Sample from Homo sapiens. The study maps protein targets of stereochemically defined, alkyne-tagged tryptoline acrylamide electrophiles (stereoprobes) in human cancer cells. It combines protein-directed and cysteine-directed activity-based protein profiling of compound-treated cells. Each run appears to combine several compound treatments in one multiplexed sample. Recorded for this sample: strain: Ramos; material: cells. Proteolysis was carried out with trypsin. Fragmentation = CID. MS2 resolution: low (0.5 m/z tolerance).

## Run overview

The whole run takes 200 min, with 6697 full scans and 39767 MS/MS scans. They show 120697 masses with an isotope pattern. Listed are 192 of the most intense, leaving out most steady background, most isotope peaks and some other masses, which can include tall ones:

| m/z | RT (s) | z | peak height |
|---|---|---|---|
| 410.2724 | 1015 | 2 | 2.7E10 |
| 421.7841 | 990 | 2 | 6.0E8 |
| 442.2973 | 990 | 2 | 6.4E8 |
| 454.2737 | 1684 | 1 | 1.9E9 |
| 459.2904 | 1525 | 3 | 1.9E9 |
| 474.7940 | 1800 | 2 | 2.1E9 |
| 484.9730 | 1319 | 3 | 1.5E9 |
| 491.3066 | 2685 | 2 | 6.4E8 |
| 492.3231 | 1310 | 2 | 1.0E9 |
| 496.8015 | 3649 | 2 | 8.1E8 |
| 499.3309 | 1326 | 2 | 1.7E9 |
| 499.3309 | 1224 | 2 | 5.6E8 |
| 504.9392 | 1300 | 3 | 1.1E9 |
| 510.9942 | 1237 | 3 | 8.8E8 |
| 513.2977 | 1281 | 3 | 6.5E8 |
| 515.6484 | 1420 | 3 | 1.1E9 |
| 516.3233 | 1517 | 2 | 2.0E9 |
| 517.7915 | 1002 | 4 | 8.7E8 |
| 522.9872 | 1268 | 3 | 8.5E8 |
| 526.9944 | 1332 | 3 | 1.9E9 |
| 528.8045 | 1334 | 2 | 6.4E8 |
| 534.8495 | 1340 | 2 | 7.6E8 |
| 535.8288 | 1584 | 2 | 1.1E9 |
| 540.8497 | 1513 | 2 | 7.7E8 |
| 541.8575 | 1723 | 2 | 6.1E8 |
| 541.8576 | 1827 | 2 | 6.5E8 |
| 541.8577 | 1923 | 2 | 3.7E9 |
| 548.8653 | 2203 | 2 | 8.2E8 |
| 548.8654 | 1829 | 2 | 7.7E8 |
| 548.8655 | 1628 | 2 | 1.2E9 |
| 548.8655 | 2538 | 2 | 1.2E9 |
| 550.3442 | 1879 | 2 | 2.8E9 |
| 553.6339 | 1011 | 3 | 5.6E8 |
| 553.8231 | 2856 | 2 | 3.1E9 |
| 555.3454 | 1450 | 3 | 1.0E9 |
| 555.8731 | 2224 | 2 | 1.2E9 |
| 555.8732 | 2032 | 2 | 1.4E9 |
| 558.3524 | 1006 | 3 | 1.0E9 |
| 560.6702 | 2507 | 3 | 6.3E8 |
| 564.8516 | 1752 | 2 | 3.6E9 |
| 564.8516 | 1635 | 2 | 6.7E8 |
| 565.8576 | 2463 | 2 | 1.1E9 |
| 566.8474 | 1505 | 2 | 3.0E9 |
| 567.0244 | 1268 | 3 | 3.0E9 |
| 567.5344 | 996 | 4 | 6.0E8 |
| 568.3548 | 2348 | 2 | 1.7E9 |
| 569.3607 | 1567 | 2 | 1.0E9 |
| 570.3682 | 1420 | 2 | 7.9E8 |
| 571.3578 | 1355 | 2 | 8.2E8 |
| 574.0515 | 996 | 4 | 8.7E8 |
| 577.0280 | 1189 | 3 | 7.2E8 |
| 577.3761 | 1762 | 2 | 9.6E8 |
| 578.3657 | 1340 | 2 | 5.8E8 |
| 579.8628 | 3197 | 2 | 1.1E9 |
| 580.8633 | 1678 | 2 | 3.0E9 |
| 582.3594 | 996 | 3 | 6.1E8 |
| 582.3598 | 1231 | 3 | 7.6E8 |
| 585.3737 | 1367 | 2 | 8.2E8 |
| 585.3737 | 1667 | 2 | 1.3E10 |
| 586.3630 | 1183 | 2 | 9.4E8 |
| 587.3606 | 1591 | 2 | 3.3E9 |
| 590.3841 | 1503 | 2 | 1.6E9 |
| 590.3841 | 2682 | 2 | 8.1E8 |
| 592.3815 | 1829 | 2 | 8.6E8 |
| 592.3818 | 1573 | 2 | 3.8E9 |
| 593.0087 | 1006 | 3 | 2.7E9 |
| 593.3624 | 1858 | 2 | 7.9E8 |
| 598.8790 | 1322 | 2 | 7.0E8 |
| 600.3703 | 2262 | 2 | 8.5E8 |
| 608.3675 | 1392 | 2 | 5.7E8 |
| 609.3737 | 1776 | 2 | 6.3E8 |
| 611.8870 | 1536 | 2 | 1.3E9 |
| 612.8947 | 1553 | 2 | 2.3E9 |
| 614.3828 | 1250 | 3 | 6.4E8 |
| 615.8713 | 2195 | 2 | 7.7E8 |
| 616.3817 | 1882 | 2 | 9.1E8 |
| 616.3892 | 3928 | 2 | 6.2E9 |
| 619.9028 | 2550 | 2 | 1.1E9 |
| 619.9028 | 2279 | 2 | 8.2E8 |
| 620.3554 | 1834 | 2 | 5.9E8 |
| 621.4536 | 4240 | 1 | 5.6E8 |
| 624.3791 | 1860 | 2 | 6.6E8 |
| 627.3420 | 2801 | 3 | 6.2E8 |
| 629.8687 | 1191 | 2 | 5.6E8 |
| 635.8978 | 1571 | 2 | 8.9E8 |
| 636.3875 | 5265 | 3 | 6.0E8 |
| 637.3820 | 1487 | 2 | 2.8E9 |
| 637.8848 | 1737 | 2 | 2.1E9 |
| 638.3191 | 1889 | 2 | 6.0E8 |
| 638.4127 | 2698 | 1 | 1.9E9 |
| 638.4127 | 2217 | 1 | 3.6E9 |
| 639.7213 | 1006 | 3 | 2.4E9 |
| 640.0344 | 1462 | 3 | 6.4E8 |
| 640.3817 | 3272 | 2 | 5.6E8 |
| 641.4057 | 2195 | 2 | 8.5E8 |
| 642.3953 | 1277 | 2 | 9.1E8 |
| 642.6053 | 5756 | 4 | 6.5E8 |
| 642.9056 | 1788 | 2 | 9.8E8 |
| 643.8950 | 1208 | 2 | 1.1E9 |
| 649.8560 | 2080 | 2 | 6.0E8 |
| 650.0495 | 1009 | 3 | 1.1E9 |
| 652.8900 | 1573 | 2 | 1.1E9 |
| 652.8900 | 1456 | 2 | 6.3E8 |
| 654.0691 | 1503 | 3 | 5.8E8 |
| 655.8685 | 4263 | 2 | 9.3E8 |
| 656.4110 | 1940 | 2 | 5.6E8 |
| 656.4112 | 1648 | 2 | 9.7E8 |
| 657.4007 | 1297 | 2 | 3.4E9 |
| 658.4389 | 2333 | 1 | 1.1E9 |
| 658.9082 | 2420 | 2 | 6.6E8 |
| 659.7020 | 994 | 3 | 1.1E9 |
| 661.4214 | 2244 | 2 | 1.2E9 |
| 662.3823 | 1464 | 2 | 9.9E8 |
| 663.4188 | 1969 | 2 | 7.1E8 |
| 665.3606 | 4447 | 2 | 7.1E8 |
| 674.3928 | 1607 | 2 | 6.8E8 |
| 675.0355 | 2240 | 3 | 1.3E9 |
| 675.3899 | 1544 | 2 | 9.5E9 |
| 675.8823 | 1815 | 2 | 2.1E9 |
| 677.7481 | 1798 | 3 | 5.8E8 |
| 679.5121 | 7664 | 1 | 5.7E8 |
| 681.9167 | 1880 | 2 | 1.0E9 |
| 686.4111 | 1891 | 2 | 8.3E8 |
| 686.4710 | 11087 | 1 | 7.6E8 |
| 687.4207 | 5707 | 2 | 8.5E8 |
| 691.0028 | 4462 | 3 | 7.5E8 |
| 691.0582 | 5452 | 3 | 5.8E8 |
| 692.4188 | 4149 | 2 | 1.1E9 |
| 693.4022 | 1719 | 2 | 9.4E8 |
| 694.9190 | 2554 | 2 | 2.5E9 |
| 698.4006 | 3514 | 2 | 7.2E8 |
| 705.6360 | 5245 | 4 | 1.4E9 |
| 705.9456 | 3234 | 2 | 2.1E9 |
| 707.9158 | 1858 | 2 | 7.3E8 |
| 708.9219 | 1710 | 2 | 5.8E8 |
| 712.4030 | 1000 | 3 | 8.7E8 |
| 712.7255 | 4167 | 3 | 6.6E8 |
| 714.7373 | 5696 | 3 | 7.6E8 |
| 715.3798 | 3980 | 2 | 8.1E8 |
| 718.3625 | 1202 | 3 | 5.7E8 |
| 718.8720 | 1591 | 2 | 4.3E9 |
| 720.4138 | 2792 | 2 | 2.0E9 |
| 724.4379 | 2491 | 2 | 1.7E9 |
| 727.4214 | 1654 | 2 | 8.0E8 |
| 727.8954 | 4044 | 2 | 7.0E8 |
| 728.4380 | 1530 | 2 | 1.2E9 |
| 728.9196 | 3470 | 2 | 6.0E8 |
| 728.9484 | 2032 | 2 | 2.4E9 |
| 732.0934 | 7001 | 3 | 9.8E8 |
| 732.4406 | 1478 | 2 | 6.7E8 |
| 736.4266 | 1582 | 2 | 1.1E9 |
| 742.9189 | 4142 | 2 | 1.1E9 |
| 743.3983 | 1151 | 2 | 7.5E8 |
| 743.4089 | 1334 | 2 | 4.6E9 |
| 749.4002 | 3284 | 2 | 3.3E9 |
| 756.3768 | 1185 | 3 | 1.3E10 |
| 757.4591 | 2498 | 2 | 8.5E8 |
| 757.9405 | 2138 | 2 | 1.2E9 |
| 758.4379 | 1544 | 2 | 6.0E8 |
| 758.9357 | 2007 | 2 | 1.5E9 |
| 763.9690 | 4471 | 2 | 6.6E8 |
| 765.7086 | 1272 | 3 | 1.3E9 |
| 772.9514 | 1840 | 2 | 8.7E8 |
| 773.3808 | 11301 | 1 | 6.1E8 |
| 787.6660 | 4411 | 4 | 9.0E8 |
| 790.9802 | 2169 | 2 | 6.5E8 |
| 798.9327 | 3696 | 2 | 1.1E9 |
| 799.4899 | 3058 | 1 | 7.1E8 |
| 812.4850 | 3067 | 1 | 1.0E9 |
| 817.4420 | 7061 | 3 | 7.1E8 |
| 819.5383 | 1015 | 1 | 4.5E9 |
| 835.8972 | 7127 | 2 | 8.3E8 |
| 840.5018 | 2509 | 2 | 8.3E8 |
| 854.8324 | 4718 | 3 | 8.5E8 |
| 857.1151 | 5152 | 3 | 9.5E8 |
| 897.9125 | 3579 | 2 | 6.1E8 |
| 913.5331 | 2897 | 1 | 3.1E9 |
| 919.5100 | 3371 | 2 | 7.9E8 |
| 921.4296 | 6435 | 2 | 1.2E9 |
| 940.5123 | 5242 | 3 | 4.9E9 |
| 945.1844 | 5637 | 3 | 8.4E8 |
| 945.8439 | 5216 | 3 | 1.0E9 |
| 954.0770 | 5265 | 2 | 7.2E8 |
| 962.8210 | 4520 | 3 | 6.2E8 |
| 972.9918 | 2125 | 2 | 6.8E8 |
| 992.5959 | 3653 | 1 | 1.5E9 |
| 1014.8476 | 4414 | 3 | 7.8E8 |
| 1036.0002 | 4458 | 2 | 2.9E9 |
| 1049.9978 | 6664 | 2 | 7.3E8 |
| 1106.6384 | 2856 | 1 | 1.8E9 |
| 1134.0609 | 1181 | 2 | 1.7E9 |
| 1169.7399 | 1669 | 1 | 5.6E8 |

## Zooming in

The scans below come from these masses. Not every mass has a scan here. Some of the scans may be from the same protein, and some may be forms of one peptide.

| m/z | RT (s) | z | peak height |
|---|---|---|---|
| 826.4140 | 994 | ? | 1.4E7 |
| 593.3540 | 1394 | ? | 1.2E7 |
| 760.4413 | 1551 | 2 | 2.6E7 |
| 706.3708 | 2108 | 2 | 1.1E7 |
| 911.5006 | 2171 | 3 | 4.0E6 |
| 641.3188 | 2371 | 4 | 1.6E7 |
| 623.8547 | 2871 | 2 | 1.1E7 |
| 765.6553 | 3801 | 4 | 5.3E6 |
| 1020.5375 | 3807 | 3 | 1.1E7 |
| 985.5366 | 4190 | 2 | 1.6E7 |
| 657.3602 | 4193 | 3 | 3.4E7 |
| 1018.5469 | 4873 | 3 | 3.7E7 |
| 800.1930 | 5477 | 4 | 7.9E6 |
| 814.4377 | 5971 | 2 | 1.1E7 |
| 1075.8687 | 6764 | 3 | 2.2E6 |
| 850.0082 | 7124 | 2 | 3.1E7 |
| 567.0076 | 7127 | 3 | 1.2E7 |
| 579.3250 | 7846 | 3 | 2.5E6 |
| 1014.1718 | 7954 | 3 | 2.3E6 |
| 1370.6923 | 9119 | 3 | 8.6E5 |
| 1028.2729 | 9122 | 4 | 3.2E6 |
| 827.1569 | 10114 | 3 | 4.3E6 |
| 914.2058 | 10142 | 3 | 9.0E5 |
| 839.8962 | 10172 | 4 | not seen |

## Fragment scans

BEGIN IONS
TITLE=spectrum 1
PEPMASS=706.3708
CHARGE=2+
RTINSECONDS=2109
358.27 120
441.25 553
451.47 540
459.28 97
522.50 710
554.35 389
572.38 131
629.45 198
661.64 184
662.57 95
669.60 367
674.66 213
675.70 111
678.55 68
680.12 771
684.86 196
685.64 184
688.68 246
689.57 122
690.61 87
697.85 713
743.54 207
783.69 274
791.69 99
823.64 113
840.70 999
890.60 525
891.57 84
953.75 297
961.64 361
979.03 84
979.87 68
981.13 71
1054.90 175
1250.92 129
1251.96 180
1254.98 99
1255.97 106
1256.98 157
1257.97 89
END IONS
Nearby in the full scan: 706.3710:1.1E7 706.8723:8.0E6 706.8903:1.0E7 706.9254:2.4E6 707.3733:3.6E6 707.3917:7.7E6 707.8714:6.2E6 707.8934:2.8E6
Proposed peptide: (+304.21)-YC(+57.02)DPNLGLR (possible)
Peak annotations: y5 at 572.38 | y6 at 669.60 | b3 at 743.54 | b4 at 840.70 | p-H2O²⁺ at 697.85

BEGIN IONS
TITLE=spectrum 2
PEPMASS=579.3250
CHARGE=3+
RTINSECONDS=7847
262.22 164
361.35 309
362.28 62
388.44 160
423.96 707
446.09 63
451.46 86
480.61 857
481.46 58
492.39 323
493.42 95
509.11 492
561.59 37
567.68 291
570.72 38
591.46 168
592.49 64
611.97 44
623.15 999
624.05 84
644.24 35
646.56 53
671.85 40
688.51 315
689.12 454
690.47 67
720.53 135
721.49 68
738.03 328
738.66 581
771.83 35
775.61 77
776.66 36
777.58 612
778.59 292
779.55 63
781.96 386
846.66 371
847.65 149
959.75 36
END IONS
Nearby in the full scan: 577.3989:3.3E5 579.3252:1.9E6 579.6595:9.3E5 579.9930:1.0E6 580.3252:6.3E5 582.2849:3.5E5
Proposed peptide: (+304.21)-EVLEALGEVMVSR (confident)
Peak annotations: y2 at 262.22 | y3 at 361.35 | y4 at 492.39 | y5 at 591.46 | y6 at 720.53 | y7 at 777.58 | y8²⁺ at 446.09 | b3 at 646.56 | b4 at 775.61 | b4²⁺ at 388.44 | b5 at 846.66 | b6 at 959.75 | b6²⁺ at 480.61 | b7²⁺ at 509.11 | b9²⁺ at 623.15 | b10²⁺ at 688.51 | b11²⁺ at 738.03 | y3+i at 362.28 | y4+i at 493.42 | y5+i at 592.49 | y6+i at 721.49 | b4+i at 776.66 | y7+i at 778.59 | b5+i at 847.65

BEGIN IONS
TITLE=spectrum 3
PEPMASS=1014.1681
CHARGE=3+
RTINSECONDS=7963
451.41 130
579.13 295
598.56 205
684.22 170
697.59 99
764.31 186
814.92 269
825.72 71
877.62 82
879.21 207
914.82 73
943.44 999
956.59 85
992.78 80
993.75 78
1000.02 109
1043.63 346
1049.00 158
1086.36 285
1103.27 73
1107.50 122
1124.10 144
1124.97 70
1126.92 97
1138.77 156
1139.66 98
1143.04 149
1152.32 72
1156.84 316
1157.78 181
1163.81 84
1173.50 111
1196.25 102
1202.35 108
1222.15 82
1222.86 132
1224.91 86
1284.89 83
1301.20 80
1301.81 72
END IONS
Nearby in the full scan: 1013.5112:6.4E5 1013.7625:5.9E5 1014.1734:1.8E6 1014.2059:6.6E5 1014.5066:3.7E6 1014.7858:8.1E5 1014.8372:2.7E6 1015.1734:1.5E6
Proposed peptide: TEAYEYAQSLGAETC(+57.02)PLPSFQVFK(+304.21) (confident)
Peak annotations: y1 at 451.41 | y2 at 598.56 | y3 at 697.59 | y4 at 825.72 | y7 at 1156.84 | y9²⁺ at 684.22 | y10²⁺ at 764.31 | y12²⁺ at 879.21 | y13²⁺ at 914.82 | y15²⁺ at 1000.02 | y17²⁺ at 1107.50 | y18²⁺ at 1143.04 | b8 at 956.59 | b9 at 1043.63 | b22²⁺ at 1222.15 | y7-H2O at 1138.77 | b16-H2O²⁺ at 877.62 | b21-H2O²⁺ at 1163.81 | y7²⁺ or b10²⁺ at 579.13 | y7+i at 1157.78

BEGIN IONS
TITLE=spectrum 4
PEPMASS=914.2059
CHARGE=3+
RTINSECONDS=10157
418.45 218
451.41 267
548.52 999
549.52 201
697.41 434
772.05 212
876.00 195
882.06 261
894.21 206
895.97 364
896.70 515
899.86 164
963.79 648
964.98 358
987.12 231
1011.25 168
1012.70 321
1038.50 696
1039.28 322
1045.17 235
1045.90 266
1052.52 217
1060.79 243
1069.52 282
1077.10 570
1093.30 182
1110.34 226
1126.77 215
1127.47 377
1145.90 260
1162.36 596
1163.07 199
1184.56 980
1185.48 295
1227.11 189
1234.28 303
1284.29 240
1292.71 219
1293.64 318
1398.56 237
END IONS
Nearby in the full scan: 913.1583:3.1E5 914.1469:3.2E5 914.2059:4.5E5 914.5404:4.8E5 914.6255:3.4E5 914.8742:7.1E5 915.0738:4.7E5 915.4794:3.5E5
Proposed peptide: (+304.21)-IPDEIIDMVK(+304.21)EEVVAK(+304.21) (probable)
Peak annotations: y1 at 451.41 | y15²⁺ at 1162.36 | b1 at 418.45 | b10²⁺ at 882.06 | b12²⁺ at 1011.25 | b13²⁺ at 1060.79 | b14²⁺ at 1110.34 | b15²⁺ at 1145.90

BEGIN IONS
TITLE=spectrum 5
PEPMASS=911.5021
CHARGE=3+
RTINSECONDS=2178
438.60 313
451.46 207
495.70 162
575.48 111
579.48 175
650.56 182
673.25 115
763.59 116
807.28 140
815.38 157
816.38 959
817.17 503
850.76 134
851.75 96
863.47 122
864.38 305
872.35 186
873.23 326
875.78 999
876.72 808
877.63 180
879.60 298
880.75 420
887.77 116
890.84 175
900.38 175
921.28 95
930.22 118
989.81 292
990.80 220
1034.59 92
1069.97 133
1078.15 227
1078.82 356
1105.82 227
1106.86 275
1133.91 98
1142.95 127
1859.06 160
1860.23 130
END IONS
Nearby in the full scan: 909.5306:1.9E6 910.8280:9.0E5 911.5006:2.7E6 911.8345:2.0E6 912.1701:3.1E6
Proposed peptide: (+304.21)-QAASTSGPTPAASQALNPQAQK(+304.21) (probable)
Peak annotations: y1 at 451.46 | y2 at 579.48 | y3 at 650.56 | y5 at 875.78 | y5²⁺ at 438.60 | y6 at 989.81 | y6²⁺ at 495.70 | b3 at 575.48 | b5 at 763.59 | b6 at 850.76 | b9 at 1105.82 | b12²⁺ at 673.25 | b15²⁺ at 816.38 | b15-H2O²⁺ at 807.28 | a7 at 879.60 | y6+i at 990.80

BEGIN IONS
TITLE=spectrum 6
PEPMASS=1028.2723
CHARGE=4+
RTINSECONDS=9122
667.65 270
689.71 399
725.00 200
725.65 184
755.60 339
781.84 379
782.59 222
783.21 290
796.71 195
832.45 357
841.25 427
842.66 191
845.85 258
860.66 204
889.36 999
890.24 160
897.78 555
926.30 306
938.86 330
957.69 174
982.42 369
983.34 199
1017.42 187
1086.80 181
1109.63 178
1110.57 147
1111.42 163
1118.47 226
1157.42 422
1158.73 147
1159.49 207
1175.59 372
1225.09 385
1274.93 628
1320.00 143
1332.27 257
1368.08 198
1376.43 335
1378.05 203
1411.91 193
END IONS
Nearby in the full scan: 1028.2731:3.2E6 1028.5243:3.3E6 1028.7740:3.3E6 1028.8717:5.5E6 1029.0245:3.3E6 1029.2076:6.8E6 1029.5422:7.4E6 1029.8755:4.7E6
Proposed peptide: (+304.21)-LITETNC(+57.02)QLWVVEEQSVSQIDGDFEDYK(+304.21)R (probable)
Peak annotations: y8²⁺ at 667.65 | y9²⁺ at 725.00 | y14²⁺ at 982.42 | y18²⁺ at 1225.09 | b10²⁺ at 782.59 | b19²⁺ at 1274.93 | b17-H2O²⁺ at 1158.73 | b16²⁺ or b7-H2O at 1118.47

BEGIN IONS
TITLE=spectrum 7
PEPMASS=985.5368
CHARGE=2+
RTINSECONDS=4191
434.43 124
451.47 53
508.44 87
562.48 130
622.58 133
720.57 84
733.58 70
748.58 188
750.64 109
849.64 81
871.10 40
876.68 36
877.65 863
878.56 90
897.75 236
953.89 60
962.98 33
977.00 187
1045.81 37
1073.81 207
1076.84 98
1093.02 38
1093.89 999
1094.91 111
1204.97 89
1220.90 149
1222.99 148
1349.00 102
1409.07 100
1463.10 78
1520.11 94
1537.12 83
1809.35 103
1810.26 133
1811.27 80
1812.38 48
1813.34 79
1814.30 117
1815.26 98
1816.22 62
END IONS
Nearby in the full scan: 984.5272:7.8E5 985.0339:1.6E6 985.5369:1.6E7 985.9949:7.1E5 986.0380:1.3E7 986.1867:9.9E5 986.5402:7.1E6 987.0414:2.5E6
Proposed peptide: (+304.21)-EQWEPVFQNGK(+304.21) (confident)
Peak annotations: y1 at 451.47 | y2 at 508.44 | y3 at 622.58 | y4 at 750.64 | y5 at 897.75 | y7 at 1093.89 | y8 at 1222.99 | y9 at 1409.07 | y10 at 1537.12 | b1 at 434.43 | b2 at 562.48 | b3 at 748.58 | b4 at 877.65 | b6 at 1073.81 | b7 at 1220.90 | b8 at 1349.00 | b9 at 1463.10 | b10 at 1520.11 | y4-NH3 at 733.58 | y7-NH3 at 1076.84 | y8-H2O at 1204.97 | a3 at 720.57 | a4 at 849.64 | a6 at 1045.81 | p-H2O²⁺ at 977.00 | b4+i at 878.56 | y7+i at 1094.91

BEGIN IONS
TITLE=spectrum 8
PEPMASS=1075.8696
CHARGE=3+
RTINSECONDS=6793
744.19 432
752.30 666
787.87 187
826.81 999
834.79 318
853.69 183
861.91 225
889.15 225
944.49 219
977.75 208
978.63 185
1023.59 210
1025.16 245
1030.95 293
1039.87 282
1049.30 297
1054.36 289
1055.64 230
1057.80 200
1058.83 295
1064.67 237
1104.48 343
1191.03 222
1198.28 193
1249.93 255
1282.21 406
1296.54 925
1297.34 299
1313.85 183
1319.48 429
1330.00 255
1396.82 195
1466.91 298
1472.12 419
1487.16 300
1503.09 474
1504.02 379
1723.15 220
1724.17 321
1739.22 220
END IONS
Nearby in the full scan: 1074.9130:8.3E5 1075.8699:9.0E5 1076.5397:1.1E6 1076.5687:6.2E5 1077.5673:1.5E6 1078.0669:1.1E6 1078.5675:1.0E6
Proposed peptide: unknown

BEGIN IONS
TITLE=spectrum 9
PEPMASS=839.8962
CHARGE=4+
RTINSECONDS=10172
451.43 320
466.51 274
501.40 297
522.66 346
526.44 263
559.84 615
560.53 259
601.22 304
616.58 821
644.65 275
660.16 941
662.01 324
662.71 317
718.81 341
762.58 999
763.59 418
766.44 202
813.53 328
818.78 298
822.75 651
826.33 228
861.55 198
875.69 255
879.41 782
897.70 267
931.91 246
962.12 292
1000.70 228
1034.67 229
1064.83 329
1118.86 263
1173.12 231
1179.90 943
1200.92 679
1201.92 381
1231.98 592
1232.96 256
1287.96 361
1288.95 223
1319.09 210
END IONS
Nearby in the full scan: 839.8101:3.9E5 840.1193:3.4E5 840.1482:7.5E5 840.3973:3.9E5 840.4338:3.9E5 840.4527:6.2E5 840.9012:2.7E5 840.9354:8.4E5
Proposed peptide: (+304.21)-LLASEIYDILQSSNM(+15.99)ADGDSFNEM(+15.99)NSR (possible)
Peak annotations: y6 at 766.44 | y11²⁺ at 644.65 | y16²⁺ at 897.70 | b6²⁺ at 466.51

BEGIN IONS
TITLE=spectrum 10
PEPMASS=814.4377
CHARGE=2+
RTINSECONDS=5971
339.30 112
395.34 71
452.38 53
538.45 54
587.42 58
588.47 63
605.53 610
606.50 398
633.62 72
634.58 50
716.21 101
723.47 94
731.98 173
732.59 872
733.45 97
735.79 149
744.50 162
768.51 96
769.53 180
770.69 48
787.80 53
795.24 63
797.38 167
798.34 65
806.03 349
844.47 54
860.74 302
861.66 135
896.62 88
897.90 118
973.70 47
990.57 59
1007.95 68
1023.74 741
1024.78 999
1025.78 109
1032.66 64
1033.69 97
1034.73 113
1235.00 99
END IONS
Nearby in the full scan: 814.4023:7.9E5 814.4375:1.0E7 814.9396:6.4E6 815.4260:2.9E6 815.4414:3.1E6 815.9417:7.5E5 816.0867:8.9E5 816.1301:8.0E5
Proposed peptide: unassigned

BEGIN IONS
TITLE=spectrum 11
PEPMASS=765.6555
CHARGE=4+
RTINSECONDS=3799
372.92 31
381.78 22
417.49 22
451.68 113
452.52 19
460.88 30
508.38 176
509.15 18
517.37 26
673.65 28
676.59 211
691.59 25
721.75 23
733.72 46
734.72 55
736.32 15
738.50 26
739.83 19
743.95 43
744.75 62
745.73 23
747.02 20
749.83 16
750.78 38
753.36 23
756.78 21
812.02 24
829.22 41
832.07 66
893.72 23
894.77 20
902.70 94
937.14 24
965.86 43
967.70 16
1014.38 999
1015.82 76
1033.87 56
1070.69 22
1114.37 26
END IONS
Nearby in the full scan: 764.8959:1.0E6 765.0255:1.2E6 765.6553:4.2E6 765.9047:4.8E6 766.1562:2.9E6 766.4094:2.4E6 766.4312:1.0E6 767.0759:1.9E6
Proposed peptide: (+304.21)-VLSSAASLPGSELPSSRPEGSQGGELSR (probable)
Peak annotations: y16²⁺ at 829.22 | y17²⁺ at 893.72 | y18²⁺ at 937.14 | y19²⁺ at 965.86 | y20²⁺ at 1014.38 | y20³⁺ at 676.59 | y21²⁺ at 1070.69 | b4 at 691.59 | b8 at 1033.87 | b7-H2O at 902.70 | b8-H2O at 1015.82 | b8-H2O²⁺ at 508.38

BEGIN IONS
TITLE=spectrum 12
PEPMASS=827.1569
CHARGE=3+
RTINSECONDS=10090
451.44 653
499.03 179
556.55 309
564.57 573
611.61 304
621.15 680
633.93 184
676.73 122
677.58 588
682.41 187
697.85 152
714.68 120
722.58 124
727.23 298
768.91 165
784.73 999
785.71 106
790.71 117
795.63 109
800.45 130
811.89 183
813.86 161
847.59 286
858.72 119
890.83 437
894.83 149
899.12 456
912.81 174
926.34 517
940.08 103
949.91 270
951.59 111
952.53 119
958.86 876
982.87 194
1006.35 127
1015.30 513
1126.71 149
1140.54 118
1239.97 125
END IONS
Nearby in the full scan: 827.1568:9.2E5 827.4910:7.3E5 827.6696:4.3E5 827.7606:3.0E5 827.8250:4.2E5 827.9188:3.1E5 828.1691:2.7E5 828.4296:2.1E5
Proposed peptide: SLADELALVDVLEDK(+304.21)LK(+304.21) (confident)
Peak annotations: y1 at 451.44 | y2 at 564.57 | y3²⁺ at 499.03 | y6²⁺ at 677.58 | y7²⁺ at 727.23 | y8²⁺ at 784.73 | y10²⁺ at 890.83 | y11²⁺ at 926.34 | y12²⁺ at 982.87 | y15²⁺ at 1140.54 | b11 at 1126.71 | b12 at 1239.97 | b15²⁺ at 958.86 | b16²⁺ at 1015.30 | b7-H2O at 682.41 | b12-H2O²⁺ at 611.61 | b15-H2O²⁺ at 949.91 | b16-H2O²⁺ at 1006.35 | y9³⁺ or y4²⁺ at 556.55

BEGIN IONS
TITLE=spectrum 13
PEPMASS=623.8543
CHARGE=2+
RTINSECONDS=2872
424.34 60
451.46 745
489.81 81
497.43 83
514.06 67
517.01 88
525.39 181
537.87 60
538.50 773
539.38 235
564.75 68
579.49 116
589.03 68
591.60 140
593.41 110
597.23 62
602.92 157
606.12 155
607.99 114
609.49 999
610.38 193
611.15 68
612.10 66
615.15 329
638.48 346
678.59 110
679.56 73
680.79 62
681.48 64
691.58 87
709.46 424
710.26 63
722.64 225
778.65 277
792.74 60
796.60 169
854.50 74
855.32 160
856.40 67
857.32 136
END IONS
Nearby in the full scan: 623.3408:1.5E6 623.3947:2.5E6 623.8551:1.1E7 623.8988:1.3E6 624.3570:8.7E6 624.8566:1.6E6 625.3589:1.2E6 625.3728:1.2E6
Proposed peptide: no confident match

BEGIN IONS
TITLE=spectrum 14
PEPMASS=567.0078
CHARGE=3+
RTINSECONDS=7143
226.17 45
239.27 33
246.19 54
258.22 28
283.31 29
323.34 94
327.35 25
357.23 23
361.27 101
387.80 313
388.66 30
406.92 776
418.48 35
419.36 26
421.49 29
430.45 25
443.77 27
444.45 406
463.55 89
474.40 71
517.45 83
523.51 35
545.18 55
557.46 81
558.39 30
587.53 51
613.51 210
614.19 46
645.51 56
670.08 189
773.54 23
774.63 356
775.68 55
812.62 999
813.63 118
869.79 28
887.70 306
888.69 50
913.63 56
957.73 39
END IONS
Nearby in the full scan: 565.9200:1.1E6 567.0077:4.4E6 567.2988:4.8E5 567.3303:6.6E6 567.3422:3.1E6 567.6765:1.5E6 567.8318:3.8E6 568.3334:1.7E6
Proposed peptide: (+304.21)-IVQELPQLLDAR (confident)
Peak annotations: y2 at 246.19 | y3 at 361.27 | y4 at 474.40 | y5 at 587.53 | y7 at 812.62 | y7²⁺ at 406.92 | y8²⁺ at 463.55 | b1 at 418.48 | b2 at 517.45 | b3 at 645.51 | b3²⁺ at 323.34 | b4 at 774.63 | b4²⁺ at 387.80 | b5 at 887.70 | b5²⁺ at 444.45 | b8²⁺ at 613.51 | b9²⁺ at 670.08 | b4+i at 775.68 | y7+i at 813.63 | b5+i at 888.69

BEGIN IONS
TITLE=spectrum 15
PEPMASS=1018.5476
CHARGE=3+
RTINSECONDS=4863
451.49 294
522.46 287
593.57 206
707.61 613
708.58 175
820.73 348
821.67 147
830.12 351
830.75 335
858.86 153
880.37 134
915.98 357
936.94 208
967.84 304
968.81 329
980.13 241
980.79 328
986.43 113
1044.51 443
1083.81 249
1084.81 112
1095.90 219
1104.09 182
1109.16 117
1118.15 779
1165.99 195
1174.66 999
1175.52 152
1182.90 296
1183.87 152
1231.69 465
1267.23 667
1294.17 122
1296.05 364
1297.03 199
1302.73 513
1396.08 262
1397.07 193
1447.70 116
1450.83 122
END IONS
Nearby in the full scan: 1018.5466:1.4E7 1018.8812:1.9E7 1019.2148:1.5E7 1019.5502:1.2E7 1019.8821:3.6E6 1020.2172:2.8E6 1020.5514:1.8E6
Proposed peptide: (+304.21)-RSK(+304.21)WSTLC(+57.02)MLVELHTQGQDR (unlikely); or (+304.21)-SVGTWVRERDLGM(+15.99)PDGEAALAAK(+304.21) (unlikely)
Peak annotations (best match): y9 at 1083.81 | y10 at 1182.90 | y11 at 1296.05 | b3 at 980.79 | b9²⁺ at 880.37 | b10²⁺ at 936.94 | b11²⁺ at 986.43 | y9+i at 1084.81 | y10+i at 1183.87 | y11+i at 1297.03

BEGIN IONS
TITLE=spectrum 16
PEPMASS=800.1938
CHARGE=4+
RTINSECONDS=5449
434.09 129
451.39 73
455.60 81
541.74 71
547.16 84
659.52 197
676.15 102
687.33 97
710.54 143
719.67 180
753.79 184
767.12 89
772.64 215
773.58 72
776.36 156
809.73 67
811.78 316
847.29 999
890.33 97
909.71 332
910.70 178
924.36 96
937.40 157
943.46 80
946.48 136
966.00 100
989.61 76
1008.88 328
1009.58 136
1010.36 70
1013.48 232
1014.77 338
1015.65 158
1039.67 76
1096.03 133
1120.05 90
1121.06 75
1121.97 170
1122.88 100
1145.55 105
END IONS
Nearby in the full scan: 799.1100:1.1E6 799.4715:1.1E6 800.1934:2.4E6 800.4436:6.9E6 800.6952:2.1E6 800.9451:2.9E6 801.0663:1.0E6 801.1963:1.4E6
Proposed peptide: (+304.21)-EK(+304.21)PEEESLAAPTWLVHLQQVER (confident)
Peak annotations: y5 at 659.52 | y6 at 772.64 | y7 at 909.71 | y7²⁺ at 455.60 | y8 at 1008.88 | y9 at 1121.97 | y12²⁺ at 753.79 | b2²⁺ at 434.09 | b4²⁺ at 547.16 | b6²⁺ at 676.15 | b7²⁺ at 719.67 | b8²⁺ at 776.36 | b9²⁺ at 811.78 | b12²⁺ at 946.48 | b14²⁺ at 1096.03 | b15²⁺ at 1145.55 | b16³⁺ at 809.73 | b20³⁺ at 966.00 | b12-H2O²⁺ at 937.40 | b10²⁺ or b17³⁺ at 847.29 | y6+i at 773.58 | y7+i at 910.70 | y9+i at 1122.88

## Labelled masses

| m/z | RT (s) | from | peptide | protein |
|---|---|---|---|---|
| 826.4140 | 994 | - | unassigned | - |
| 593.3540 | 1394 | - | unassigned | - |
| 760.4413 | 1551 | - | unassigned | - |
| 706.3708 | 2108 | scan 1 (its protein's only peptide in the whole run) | (+304.21)-YC(+57.02)DPNLGLR (only a guess) | CD40, if the peptide is right (rests on one peptide) |
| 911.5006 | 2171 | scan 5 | (+304.21)-QAASTSGPTPAASQALNPQAQK(+304.21) | CREBBP |
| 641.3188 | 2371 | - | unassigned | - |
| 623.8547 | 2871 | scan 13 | unassigned | - |
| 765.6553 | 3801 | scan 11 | (+304.21)-VLSSAASLPGSELPSSRPEGSQGGELSR | SEC16A |
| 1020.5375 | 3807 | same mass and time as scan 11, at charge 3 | (+304.21)-VLSSAASLPGSELPSSRPEGSQGGELSR | SEC16A |
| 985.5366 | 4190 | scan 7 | (+304.21)-EQWEPVFQNGK(+304.21) | FRG1 |
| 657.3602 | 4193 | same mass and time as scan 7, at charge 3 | (+304.21)-EQWEPVFQNGK(+304.21) | FRG1 |
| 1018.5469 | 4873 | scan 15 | (+304.21)-RSK(+304.21)WSTLC(+57.02)MLVELHTQGQDR (only a guess) | CREBBP, if the peptide is right |
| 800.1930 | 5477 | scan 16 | (+304.21)-EK(+304.21)PEEESLAAPTWLVHLQQVER | SEC16A |
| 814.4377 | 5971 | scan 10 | unassigned | - |
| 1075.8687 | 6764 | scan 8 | unassigned | - |
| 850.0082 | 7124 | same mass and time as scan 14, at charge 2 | (+304.21)-IVQELPQLLDAR | NCEH1 |
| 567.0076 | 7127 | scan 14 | (+304.21)-IVQELPQLLDAR | NCEH1 |
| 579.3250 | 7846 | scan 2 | (+304.21)-EVLEALGEVMVSR | ABCF1 |
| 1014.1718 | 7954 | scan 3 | TEAYEYAQSLGAETC(+57.02)PLPSFQVFK(+304.21) | SEC16A |
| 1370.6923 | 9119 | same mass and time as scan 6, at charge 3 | (+304.21)-LITETNC(+57.02)QLWVVEEQSVSQIDGDFEDYK(+304.21)R | ABCF1 |
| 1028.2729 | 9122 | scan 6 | (+304.21)-LITETNC(+57.02)QLWVVEEQSVSQIDGDFEDYK(+304.21)R | ABCF1 |
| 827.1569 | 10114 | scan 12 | SLADELALVDVLEDK(+304.21)LK(+304.21) | LDHB |
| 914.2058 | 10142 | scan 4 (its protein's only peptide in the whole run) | (+304.21)-IPDEIIDMVK(+304.21)EEVVAK(+304.21) | LSM4 (rests on one peptide) |
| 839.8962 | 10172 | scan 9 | (+304.21)-LLASEIYDILQSSNM(+15.99)ADGDSFNEM(+15.99)NSR (uncertain) | ARMC1, if the peptide is right |

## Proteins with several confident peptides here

- Scans 2 and 6: 2 peptides of ATP-binding cassette sub-family F member 1 (ABCF1, Q8NE71). These scans cover residues 801-842 of its 845 residues.
- Scans 3, 11 and 16: 3 peptides of Protein transport protein Sec16A (SEC16A, O15027). These scans cover residues 1783-1806, 1864-1885 and 2265-2292 of its 2357 residues.